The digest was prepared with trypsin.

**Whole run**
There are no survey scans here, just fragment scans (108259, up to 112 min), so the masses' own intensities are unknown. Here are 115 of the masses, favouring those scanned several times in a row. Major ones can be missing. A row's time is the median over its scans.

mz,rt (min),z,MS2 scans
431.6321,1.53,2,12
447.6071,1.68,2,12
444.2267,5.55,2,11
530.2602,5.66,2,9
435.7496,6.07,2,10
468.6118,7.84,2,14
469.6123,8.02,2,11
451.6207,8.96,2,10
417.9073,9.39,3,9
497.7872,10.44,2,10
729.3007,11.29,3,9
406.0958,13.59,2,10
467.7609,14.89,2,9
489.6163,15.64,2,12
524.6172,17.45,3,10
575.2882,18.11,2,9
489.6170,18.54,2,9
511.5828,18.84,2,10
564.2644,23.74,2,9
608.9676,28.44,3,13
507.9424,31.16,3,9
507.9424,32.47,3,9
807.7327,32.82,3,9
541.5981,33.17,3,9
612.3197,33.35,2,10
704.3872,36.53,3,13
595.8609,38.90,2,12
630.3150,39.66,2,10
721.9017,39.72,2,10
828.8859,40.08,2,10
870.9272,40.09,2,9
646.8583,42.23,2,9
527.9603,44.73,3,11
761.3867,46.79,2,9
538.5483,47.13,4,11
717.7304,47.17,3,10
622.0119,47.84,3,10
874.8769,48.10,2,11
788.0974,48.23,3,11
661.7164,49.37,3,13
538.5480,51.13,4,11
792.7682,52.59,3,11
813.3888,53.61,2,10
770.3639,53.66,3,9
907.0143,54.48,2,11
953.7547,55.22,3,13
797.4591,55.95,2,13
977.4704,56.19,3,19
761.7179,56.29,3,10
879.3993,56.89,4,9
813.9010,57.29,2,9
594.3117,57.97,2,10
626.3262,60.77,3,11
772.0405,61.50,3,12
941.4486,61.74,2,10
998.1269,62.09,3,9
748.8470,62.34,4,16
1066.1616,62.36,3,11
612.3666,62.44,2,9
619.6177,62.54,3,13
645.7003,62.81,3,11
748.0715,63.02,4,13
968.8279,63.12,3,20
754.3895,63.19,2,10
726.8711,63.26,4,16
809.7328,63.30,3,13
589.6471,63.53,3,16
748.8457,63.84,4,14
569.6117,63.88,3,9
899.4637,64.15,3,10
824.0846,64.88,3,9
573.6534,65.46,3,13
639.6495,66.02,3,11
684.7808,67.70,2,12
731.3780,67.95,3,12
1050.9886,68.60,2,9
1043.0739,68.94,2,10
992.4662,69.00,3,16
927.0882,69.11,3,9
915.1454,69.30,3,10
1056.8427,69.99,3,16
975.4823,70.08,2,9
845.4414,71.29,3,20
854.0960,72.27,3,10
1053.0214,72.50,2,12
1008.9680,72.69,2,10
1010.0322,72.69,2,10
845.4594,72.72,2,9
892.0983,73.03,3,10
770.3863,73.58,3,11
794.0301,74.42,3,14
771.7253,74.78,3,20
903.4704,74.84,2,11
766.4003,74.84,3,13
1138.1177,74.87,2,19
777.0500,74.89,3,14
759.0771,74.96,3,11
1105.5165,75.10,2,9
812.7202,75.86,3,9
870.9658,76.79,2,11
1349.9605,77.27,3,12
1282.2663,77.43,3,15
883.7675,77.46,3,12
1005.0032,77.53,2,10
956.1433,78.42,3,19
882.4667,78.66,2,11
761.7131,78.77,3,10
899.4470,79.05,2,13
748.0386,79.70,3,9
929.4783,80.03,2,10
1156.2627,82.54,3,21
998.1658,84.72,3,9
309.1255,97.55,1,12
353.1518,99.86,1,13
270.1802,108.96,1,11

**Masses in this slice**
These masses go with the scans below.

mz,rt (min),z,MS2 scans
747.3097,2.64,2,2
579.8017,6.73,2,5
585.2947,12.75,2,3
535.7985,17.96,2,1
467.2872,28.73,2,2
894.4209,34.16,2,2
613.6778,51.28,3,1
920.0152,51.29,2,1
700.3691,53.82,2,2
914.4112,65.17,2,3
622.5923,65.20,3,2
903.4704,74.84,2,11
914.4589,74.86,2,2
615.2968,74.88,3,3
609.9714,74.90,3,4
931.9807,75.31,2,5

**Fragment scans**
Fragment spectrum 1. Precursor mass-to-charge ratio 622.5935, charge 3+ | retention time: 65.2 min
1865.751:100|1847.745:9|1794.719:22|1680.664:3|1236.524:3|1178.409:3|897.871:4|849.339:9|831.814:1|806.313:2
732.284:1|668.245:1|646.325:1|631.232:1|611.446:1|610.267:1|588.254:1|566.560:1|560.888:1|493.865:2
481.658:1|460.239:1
Peaks accounted for: nothing assigned
Plausible peptides: no peptide assigned

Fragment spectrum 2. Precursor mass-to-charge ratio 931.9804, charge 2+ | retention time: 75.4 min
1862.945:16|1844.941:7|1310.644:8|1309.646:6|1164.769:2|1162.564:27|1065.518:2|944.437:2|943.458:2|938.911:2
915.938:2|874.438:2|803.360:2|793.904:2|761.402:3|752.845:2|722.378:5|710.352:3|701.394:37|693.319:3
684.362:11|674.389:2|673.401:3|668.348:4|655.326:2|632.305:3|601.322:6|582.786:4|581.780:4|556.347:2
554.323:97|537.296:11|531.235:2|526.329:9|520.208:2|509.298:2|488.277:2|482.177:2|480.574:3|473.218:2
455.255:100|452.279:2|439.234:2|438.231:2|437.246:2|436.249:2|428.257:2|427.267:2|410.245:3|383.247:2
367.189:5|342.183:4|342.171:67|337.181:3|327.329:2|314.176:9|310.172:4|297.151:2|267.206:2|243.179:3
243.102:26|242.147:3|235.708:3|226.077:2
Peaks accounted for:
- 226.077: b2-NH3+
- 310.172: y2+
- 314.176: a3+
- 342.183: b3+
- 367.189: y3+
- 437.246: b4-H2O+
- 438.231: b4-NH3+
- 455.255: b4+
- 526.329: a5+
- 537.296: b5-NH3+
- 554.323: b5+
- 581.780: y11++
- 655.326: y12++
- 673.401: a6+
- 684.362: b6-NH3+
- 701.394: b6+
- 722.378: y7+
- 761.402: y14++
- 1065.518: y10+
- 1162.564: y11+
- 1309.646: y12+
- 1310.644: y12+ 13C
- 1862.945: prec+
Plausible peptides:
- [+57.0215]-ANVLVFPDLDAGNIGYK (0.40)

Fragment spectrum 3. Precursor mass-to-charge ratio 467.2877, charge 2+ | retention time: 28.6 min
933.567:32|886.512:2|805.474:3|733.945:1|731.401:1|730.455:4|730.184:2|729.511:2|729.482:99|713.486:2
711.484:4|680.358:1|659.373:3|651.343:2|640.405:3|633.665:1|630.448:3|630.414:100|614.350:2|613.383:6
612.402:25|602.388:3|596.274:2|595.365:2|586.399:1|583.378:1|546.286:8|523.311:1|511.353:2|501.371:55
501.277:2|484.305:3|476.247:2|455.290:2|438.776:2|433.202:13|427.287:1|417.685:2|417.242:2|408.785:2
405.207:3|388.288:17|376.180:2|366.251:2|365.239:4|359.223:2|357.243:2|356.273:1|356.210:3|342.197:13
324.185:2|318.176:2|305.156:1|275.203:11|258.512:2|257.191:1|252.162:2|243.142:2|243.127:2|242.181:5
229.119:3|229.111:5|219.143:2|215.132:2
Peaks accounted for:
- 275.203: y2+
- 342.197: int VEL
- 365.239: y6++
- 376.180: int FVE
- 388.288: y3+
- 405.207: a4+
- 433.202: b4+
- 438.776: y7++
- 484.305: int ELLK
- 501.371: y4+
- 546.286: b5+
- 612.402: y5-H2O+
- 613.383: y5-NH3+
- 630.414: y5+
- 659.373: b6+
- 729.482: y6+
- 933.567: prec+
Plausible peptides:
- GFVELLKK (0.99)

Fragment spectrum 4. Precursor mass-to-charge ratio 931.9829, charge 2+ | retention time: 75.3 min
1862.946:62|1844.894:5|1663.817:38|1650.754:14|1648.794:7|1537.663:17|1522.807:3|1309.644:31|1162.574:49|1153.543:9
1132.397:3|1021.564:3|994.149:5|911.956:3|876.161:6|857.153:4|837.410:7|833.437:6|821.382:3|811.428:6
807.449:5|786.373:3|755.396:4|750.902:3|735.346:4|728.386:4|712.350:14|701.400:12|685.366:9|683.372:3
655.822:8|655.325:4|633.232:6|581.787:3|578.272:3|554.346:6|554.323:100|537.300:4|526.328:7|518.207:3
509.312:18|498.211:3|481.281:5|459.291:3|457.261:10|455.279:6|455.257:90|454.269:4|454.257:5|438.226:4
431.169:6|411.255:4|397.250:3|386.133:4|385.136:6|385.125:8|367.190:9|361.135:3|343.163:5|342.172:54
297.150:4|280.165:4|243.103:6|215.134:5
Peaks accounted for:
- 342.172: b3+
- 367.190: y3+
- 438.226: b4-NH3+
- 455.257: b4+
- 537.300: b5-NH3+
- 554.323: b5+
- 581.787: y11++
- 655.325: y12++
- 701.400: b6+
- 837.410: y8+
- 1162.574: y11+
- 1309.644: y12+
Plausible peptides:
- [+57.0215]-ANVLVFPDLDAGNIGYK (0.40)

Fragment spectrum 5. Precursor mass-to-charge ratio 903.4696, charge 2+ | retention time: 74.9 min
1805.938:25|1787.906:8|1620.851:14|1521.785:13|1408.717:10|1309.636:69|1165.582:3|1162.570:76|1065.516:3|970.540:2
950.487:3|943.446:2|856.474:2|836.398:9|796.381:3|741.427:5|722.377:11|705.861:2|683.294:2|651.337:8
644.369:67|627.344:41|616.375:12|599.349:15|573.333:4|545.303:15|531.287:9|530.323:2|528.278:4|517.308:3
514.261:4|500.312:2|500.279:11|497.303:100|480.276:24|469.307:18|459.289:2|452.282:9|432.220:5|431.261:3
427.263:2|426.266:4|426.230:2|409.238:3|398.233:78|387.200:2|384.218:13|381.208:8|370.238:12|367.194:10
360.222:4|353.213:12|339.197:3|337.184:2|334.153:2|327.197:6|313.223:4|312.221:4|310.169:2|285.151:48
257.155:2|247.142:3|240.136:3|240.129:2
Peaks accounted for:
- 247.142: int VF
- 257.155: a3+
- 285.151: b3+
- 310.169: y2+
- 360.222: int LVF
- 367.194: y3+
- 381.208: b4-NH3+
- 398.233: b4+
- 426.266: int NVLV
- 469.307: a5+
- 480.276: y4+
- 497.303: b5+
- 616.375: a6+
- 627.344: b6-NH3+
- 644.369: b6+
- 651.337: y6+
- 722.377: y7+
- 741.427: b7+
- 950.487: y9+
- 1065.516: y10+
- 1162.570: y11+
- 1309.636: y12+
- 1408.717: y13+
- 1521.785: y14+
- 1620.851: y15+
- 1805.938: prec+
Plausible peptides:
- ANVLVFPDLDAGNIGYK (0.99)

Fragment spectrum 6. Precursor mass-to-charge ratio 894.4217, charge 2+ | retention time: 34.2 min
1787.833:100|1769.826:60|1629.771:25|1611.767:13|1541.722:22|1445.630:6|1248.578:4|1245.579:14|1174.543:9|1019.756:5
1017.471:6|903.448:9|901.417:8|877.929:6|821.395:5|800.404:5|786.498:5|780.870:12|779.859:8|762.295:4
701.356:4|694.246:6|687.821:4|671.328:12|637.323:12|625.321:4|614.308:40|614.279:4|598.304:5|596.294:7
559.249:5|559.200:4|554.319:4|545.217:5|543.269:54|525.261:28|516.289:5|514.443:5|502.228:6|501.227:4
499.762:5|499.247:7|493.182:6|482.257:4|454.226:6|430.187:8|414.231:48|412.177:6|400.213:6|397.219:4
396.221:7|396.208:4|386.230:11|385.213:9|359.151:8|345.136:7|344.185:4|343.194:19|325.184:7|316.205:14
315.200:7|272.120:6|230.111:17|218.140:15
Peaks accounted for:
- 230.111: b3+
- 272.120: int AEA
- 315.200: a4+
- 325.184: b4-H2O+
- 343.194: b4+
- 345.136: int AGTD
- 359.151: int EAGT
- 396.221: b5-H2O+
- 414.231: b5+
- 525.261: b6-H2O+
- 543.269: b6+
- 559.249: y10++
- 596.294: b7-H2O+
- 614.279: y12-H2O++
- 614.308: b7+
- 637.323: y6+
- 671.328: b8+
- 687.821: y13++
- 779.859: y15++
- 800.404: y7+
- 901.417: y8+
- 1174.543: y11+
- 1245.579: y12+
- 1445.630: y14+
- 1541.722: y15-NH3+
- 1611.767: y16-H2O+
- 1629.771: y16+
- 1787.833: prec+
Plausible peptides:
- SAAIAEAGTDTYGNTFAK (0.99)

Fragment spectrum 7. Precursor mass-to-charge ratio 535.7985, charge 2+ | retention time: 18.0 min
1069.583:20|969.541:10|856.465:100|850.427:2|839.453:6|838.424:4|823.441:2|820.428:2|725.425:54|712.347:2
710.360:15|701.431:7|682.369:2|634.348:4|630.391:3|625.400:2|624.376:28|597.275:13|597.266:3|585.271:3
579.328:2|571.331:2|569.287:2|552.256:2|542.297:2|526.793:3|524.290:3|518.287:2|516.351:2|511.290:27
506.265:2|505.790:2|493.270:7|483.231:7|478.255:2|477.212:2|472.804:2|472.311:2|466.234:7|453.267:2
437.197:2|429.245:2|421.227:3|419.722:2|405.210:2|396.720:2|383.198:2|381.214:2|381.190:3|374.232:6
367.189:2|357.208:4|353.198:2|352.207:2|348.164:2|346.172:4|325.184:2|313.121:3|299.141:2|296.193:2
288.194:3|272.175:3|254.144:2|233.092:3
Peaks accounted for:
- 233.092: int MT
- 346.172: b3+
- 357.208: y3-NH3+
- 374.232: y3+
- 419.722: y7-H2O++
- 466.234: int TIHN
- 483.231: int MTIH
- 511.290: y4+
- 526.793: prec-H2O++
- 542.297: b5-H2O+
- 624.376: y5+
- 725.425: y6+
- 839.453: y7-NH3+
- 856.465: y7+
- 969.541: y8+
Plausible peptides:
- TIMTIHNLK (0.99)

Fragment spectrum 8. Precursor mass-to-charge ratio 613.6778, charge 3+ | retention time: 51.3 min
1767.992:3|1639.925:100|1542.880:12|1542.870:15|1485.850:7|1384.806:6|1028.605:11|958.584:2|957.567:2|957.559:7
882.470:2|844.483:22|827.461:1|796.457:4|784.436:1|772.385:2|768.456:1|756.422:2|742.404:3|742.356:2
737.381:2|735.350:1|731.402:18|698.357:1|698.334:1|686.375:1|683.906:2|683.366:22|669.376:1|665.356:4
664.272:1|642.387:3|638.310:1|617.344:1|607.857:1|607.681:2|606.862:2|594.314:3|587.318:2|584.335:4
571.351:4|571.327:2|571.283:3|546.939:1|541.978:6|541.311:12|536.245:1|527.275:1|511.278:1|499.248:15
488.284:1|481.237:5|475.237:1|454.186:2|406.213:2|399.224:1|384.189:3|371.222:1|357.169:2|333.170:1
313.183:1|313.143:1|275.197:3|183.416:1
Peaks accounted for:
- 499.248: int PGTTAA
- 571.351: y10++
- 606.862: y11++
- 607.681: prec-H2O+++
- 642.387: y12++
- 683.906: y13-H2O++
- 698.357: b9+
- 731.402: y6+
- 827.461: y7-NH3+
- 844.483: y7+
- 882.470: b11+
- 957.567: y8+
- 1028.605: y9+
- 1384.806: y13+
- 1485.850: y14+
- 1542.880: y15+
- 1639.925: y16+
- 1767.992: y18+
Plausible peptides:
- AGAPGTTAALALLNDQVKK (0.99)

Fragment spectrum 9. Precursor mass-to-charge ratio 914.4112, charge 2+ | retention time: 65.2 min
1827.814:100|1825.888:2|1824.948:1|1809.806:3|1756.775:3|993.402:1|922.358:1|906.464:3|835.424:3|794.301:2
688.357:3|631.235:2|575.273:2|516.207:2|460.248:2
Peaks accounted for:
- 460.248: y4+
- 516.207: b5+
- 575.273: y5+
- 631.235: b6+
- 688.357: y6+
- 794.301: b7+
- 835.424: y7+
- 906.464: y8+
- 922.358: b8+
- 993.402: b9+
- 1756.775: y15+
- 1827.814: prec+
Plausible peptides:
- APSMEDYQAFLDGEVR (0.99)

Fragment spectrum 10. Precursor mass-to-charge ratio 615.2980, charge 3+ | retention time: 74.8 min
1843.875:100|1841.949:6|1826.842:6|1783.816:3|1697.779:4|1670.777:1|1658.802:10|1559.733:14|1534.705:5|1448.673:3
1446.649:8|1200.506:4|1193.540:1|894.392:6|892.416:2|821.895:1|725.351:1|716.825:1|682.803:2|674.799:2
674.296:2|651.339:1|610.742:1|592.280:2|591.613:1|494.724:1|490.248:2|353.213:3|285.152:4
Relative to scan 5, this peptide measures about 37.95 Da heavier. Shared peaks include scan 5's b3+ and y6+. Moved by the same mass: scan 5's y11+ to 1200.506, y13+ to 1446.649, y14+ to 1559.733, y15+ to 1658.802.
Peaks accounted for:
- 285.152: b3+
- 494.724: y9++
- 651.339: y6+
- 674.296: y12++
- 674.799: y12++ 13C
- 1193.540: b11+
- 1200.506: y11+
- 1446.649: y13+
- 1534.705: b15+
- 1559.733: y14+
- 1658.802: y15+
- 1697.779: b16+
- 1843.875: prec+
Plausible peptides:
- ANVLVFPDLDAGNIGYK with a calcium ion in place of two protons (+37.947 Da); the site is not settled (0.90)

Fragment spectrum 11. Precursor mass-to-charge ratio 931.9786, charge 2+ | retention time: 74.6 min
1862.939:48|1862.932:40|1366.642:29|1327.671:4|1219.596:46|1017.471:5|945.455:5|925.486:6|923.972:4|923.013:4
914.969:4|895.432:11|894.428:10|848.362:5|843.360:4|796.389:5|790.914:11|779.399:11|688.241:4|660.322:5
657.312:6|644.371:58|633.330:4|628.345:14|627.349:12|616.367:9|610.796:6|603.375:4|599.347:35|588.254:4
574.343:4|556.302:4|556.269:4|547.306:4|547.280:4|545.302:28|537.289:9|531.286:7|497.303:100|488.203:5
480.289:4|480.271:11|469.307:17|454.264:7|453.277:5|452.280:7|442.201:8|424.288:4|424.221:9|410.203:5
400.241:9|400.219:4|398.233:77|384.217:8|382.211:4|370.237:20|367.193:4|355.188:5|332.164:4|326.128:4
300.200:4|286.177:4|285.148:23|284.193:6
Peaks accounted for: nothing assigned
Plausible peptides: no peptide assigned

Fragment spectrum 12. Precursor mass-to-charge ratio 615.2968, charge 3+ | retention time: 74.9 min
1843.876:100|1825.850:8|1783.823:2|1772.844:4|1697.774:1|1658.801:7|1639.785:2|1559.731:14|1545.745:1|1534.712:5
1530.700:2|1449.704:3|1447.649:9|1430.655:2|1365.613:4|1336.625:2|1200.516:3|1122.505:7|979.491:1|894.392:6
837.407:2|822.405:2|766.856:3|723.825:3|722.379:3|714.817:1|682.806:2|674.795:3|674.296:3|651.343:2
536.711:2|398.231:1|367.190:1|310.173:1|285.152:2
Same precursor as scan 10 and at about the same time. A modification may sit on another residue here, which would move the fragments between the two sites. Shared peaks include that scan's b3+, b15+, b16+, y6+, y11+, y12++, y14+ and y15+.
Peaks accounted for:
- 285.152: b3+
- 310.173: y2+
- 651.343: y6+
- 674.296: y12++
- 674.795: y12++ 13C
- 714.817: y13-H2O++
- 722.379: y7+
- 723.825: y13++
- 837.407: y8+
- 894.392: b8+
- 1122.505: b10+
- 1200.516: y11+
- 1534.712: b15+
- 1559.731: y14+
- 1658.801: y15+
- 1697.774: b16+
- 1772.844: y16+
- 1843.876: prec+
Plausible peptides:
- ANVLVFPDLDAGNIGYK plus a calcium ion in place of two protons (+37.947 Da), site not determined (0.90)

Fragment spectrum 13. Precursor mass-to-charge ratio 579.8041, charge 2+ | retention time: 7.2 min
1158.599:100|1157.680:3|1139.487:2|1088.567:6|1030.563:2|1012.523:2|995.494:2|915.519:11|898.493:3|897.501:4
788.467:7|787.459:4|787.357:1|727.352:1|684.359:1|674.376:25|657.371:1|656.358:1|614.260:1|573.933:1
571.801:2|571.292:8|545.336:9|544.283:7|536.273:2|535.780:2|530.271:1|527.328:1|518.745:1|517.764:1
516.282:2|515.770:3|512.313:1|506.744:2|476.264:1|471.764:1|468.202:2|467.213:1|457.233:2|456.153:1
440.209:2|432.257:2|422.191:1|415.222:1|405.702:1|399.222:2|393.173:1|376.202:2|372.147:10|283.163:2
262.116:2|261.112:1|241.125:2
Peaks accounted for:
- 372.147: b4+
- 415.222: y3-NH3+
- 432.257: y3+
- 467.213: b5-H2O+
- 468.202: b5-NH3+
- 506.744: b9++
- 512.313: int IEIR
- 515.770: y8++
- 527.328: y4-H2O+
- 535.780: y9-NH3++
- 544.283: y9++
- 545.336: y4+
- 571.292: prec-NH3++
- 614.260: b6+
- 656.358: y5-H2O+
- 674.376: y5+
- 727.352: b7+
- 787.459: y6+
- 897.501: y7-H2O+
- 898.493: y7-NH3+
- 915.519: y7+
- 995.494: b9-NH3+
- 1012.523: y8-H2O+
- 1030.563: y8+
- 1158.599: prec+
Plausible peptides:
- AGDQIEIREK (0.99)

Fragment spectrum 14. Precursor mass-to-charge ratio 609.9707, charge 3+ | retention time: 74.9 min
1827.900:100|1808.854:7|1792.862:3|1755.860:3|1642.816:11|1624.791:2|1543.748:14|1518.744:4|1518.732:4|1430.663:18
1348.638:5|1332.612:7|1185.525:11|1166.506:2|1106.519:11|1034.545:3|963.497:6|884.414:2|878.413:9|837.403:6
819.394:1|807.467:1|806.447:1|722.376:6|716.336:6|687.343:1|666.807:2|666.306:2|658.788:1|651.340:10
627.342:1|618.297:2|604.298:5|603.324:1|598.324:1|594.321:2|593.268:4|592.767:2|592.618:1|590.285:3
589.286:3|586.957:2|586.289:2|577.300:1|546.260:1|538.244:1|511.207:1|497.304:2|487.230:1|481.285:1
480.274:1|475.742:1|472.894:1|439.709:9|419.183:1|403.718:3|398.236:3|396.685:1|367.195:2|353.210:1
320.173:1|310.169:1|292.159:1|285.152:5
Compared with scan 5, this peptide measures about 21.97 Da heavier. The peaks in common include that scan's b3+, b4+, b5+, y2+, y3+, y4+, y6+ and y7+. Shifted by that mass: scan 5's y13+ to 1430.663, y14+ to 1543.748, y15+ to 1642.816.
Peaks accounted for:
- 285.152: b3+
- 310.169: y2+
- 367.195: y3+
- 398.236: b4+
- 475.742: y9++
- 480.274: y4+
- 497.304: b5+
- 577.300: y5-NH3+
- 594.321: y5+
- 604.298: prec-NH3+++
- 627.342: b6-NH3+
- 651.340: y6+
- 666.306: y12++
- 666.807: y12++ 13C
- 722.376: y7+
- 819.394: y8-H2O+
- 837.403: y8+
- 1348.638: b13+
- 1430.663: y13+
- 1518.744: b15+
- 1543.748: y14+
- 1642.816: y15+
- 1827.900: prec+
Plausible peptides:
- ANVLVFPDLDAGNIGYK with a sodium ion in place of a proton (+21.982 Da); the site is not settled (0.90)

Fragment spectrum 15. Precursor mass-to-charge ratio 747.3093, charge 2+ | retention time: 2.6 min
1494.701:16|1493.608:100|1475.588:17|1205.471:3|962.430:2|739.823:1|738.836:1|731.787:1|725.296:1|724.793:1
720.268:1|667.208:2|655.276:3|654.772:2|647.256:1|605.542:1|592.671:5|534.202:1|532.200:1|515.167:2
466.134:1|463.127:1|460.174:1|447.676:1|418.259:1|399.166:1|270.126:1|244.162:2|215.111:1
Peaks accounted for:
- 244.162: y2+
- 270.126: b2-H2O+
- 399.166: b3-H2O+
- 532.200: b4+
- 962.430: y8+
Plausible peptides:
- WTEDGEC[+57.0215]DKEPK (0.60)

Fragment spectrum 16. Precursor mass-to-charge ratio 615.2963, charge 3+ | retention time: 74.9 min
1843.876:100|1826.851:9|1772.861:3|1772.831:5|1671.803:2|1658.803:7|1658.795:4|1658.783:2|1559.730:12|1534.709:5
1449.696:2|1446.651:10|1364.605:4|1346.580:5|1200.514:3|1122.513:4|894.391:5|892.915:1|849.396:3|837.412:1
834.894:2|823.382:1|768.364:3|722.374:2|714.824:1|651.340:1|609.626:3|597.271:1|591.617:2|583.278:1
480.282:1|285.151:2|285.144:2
Same precursor as scan 12 and at about the same time. Shared peaks include that scan's b15+, y6+, y7+, y8+, y11+, y14+, y15+ and y16+.
Peaks accounted for:
- 285.151: b3+
- 480.282: y4+
- 591.617: y16+++
- 609.626: prec-NH3+++
- 651.340: y6+
- 714.824: y13-H2O++
- 722.374: y7+
- 837.412: y8+
- 894.391: b8+
- 1122.513: b10+
- 1200.514: y11+
- 1346.580: b13-H2O+
- 1364.605: b13+
- 1446.651: y13+
- 1534.709: b15+
- 1559.730: y14+
- 1658.803: y15+
- 1772.861: y16+
- 1843.876: prec+
Plausible peptides:
- ANVLVFPDLDAGNIGYK and a calcium ion in place of two protons (+37.947 Da), position not fixed by the fragments (0.90)

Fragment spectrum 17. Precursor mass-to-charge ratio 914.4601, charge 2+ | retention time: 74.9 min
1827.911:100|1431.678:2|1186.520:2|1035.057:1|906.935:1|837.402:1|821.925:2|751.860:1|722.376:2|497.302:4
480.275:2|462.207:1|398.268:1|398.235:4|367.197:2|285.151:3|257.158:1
The same neutral mass as scan 14, at another charge and at about the same time. Recurring here: scan 14's b3+, b4+, b5+, y3+, y4+, y7+ and y8+.
Peaks accounted for:
- 257.158: a3+
- 285.151: b3+
- 367.197: y3+
- 398.235: b4+
- 480.275: y4+
- 497.302: b5+
- 722.376: y7+
- 821.925: y15++
- 837.402: y8+
- 1827.911: prec+
Plausible peptides:
- ANVLVFPDLDAGNIGYK with a sodium ion in place of a proton (+21.982 Da) (unlocalised) (0.90)

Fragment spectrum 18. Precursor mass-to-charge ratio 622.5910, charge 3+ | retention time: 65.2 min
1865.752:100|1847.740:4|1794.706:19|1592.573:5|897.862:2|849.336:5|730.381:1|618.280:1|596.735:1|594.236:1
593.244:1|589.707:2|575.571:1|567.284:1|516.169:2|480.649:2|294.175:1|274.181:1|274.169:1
Peaks accounted for:
- 849.336: y14++
- 897.862: y15++
- 1592.573: b14+
- 1794.706: y15+
Plausible peptides:
- APSMEDYQAFLDGEVR and a calcium ion in place of two protons (+37.947 Da), position not fixed by the fragments (0.35)

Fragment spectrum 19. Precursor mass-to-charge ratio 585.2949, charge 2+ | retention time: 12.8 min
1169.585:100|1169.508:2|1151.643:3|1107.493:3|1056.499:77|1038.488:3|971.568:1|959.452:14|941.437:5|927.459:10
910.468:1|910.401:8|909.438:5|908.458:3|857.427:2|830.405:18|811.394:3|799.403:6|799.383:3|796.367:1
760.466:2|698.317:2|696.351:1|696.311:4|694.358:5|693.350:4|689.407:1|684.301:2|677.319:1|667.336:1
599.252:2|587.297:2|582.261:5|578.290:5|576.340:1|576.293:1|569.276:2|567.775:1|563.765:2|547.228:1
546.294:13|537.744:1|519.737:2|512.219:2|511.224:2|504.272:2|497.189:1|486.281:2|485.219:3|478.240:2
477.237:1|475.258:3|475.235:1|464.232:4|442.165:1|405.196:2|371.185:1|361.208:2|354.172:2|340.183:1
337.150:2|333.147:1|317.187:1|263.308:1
Peaks accounted for:
- 340.183: b3+
- 361.208: y3+
- 405.196: b7++
- 477.237: b4+
- 511.224: int PEHF
- 546.294: y5+
- 576.293: prec-H2O++
- 582.261: int PEHFA
- 693.350: y6+
- 830.405: y7+
- 908.458: b8+
- 941.437: y8-H2O+
- 959.452: y8+
- 1038.488: y9-H2O+
- 1056.499: y9+
- 1169.585: prec+
Plausible peptides:
- IPEHFANVDK (0.99)

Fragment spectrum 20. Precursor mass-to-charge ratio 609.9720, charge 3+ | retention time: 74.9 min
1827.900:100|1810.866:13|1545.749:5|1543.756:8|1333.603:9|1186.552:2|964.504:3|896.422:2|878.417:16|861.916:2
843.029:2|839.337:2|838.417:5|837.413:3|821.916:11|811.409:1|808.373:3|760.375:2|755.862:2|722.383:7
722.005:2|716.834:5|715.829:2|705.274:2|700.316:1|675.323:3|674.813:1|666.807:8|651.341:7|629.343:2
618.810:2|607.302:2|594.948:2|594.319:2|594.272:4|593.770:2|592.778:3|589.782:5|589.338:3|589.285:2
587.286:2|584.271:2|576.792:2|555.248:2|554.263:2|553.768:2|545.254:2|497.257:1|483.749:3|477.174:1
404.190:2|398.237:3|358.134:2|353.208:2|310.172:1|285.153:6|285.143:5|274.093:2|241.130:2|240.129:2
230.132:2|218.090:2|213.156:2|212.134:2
Same precursor as scan 14 and at about the same time. The peaks in common include scan 14's b3+, b4+, y2+, y5+, y6+, y7+, y8+ and y14+.
Peaks accounted for:
- 285.153: b3+
- 310.172: y2+
- 398.237: b4+
- 584.271: y11-NH3++
- 592.778: y11++
- 594.319: y5+
- 651.341: y6+
- 722.383: y7+
- 821.916: y15++
- 837.413: y8+
- 878.417: b8+
- 1543.756: y14+
- 1827.900: prec+
Plausible peptides:
- ANVLVFPDLDAGNIGYK with a sodium ion in place of a proton (+21.982 Da); the site is not settled (0.90)

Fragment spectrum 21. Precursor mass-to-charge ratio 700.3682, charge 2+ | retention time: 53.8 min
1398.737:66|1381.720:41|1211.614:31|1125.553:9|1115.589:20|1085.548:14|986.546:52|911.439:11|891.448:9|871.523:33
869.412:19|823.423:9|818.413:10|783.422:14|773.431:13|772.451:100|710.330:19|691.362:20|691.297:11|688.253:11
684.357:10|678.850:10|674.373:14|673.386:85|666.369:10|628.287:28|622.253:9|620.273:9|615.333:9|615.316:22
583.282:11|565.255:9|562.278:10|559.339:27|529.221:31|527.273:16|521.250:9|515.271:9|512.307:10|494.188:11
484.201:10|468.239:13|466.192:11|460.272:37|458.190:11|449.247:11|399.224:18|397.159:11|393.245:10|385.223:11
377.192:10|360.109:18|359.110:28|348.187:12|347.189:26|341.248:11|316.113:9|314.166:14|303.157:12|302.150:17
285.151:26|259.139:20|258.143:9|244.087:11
Peaks accounted for:
- 258.143: y2-H2O+
- 285.151: b3+
- 314.166: int DVV
- 347.189: y3+
- 460.272: y4+
- 529.221: b5+
- 559.339: y5+
- 615.316: y11++
- 628.287: b6+
- 673.386: y6+
- 691.362: prec-H2O++
- 710.330: b7-NH3+
- 772.451: y7+
- 871.523: y8+
- 986.546: y9+
- 1115.589: y10+
- 1211.614: y11-H2O+
Plausible peptides:
- GLNEDVVNVLAEK (0.99)

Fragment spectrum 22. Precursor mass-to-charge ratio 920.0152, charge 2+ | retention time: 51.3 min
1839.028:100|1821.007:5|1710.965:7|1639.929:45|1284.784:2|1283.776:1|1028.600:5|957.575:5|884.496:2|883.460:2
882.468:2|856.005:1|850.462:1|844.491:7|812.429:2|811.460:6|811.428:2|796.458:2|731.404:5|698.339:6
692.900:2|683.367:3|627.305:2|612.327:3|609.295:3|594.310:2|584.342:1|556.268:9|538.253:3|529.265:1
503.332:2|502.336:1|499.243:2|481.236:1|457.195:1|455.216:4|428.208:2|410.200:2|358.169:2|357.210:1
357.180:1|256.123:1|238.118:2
Same neutral mass as scan 8, in a different charge state and at about the same time. Shared peaks include scan 8's b11+, y6+, y7+, y8+, y9+ and y16+.
Peaks accounted for:
- 357.210: int TAAL
- 428.208: int PGTTA
- 455.216: b6+
- 502.336: y4+
- 538.253: b7-H2O+
- 556.268: b7+
- 609.295: b8-H2O+
- 627.305: b8+
- 692.900: y13++
- 698.339: b9+
- 731.404: y6+
- 811.428: b10+
- 811.460: y16-H2O++
- 812.429: b10+ 13C
- 844.491: y7+
- 856.005: y17++
- 882.468: b11+
- 884.496: y18++
- 957.575: y8+
- 1028.600: y9+
- 1283.776: y12+
- 1284.784: y12+ 13C
- 1639.929: y16+
- 1710.965: y17+
- 1839.028: prec+
Plausible peptides:
- AGAPGTTAALALLNDQVKK (0.99)

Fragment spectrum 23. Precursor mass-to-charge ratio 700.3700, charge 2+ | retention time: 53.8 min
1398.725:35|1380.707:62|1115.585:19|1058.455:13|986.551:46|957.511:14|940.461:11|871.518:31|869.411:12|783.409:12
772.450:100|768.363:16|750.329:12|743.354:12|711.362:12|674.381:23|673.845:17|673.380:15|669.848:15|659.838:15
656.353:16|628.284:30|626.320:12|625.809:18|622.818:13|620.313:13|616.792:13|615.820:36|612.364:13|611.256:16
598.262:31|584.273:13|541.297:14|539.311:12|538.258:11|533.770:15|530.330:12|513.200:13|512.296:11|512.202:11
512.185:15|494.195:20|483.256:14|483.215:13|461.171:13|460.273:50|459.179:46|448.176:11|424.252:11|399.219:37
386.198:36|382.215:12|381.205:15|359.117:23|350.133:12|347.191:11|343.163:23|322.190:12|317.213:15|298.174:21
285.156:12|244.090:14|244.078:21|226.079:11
The same precursor as scan 21 and at about the same time. Shared peaks include that scan's b6+, y3+, y4+, y6+, y7+, y8+, y9+ and y10+.
Peaks accounted for:
- 285.156: b3+
- 347.191: y3+
- 359.117: int NED
- 460.273: y4+
- 512.202: b5-NH3+
- 611.256: b6-NH3+
- 628.284: b6+
- 656.353: y6-NH3+
- 673.380: y6+
- 772.450: y7+
- 871.518: y8+
- 940.461: b9+
- 986.551: y9+
- 1115.585: y10+
Plausible peptides:
- GLNEDVVNVLAEK (0.99)

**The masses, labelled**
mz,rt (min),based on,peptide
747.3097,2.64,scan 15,WTEDGEC[+57.0215]DKEPK (uncertain)
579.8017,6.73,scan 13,AGDQIEIREK
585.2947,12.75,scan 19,IPEHFANVDK
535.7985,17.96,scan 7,TIMTIHNLK
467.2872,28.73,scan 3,GFVELLKK
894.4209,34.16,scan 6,SAAIAEAGTDTYGNTFAK
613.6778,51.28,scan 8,AGAPGTTAALALLNDQVKK
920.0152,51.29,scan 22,AGAPGTTAALALLNDQVKK
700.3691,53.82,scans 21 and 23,GLNEDVVNVLAEK
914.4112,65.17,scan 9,APSMEDYQAFLDGEVR
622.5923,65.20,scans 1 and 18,APSMEDYQAFLDGEVR + a calcium ion in place of two protons (+37.947 Da) (site open) (only a guess)
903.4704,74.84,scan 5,ANVLVFPDLDAGNIGYK
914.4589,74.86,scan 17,"ANVLVFPDLDAGNIGYK, carrying a sodium ion in place of a proton (+21.982 Da) at an undetermined site"
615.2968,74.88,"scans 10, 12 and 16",ANVLVFPDLDAGNIGYK with a calcium ion in place of two protons (+37.947 Da) (unlocalised)
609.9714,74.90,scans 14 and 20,ANVLVFPDLDAGNIGYK with a sodium ion in place of a proton (+21.982 Da) (unlocalised)
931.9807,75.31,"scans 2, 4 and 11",[+57.0215]-ANVLVFPDLDAGNIGYK (only a guess)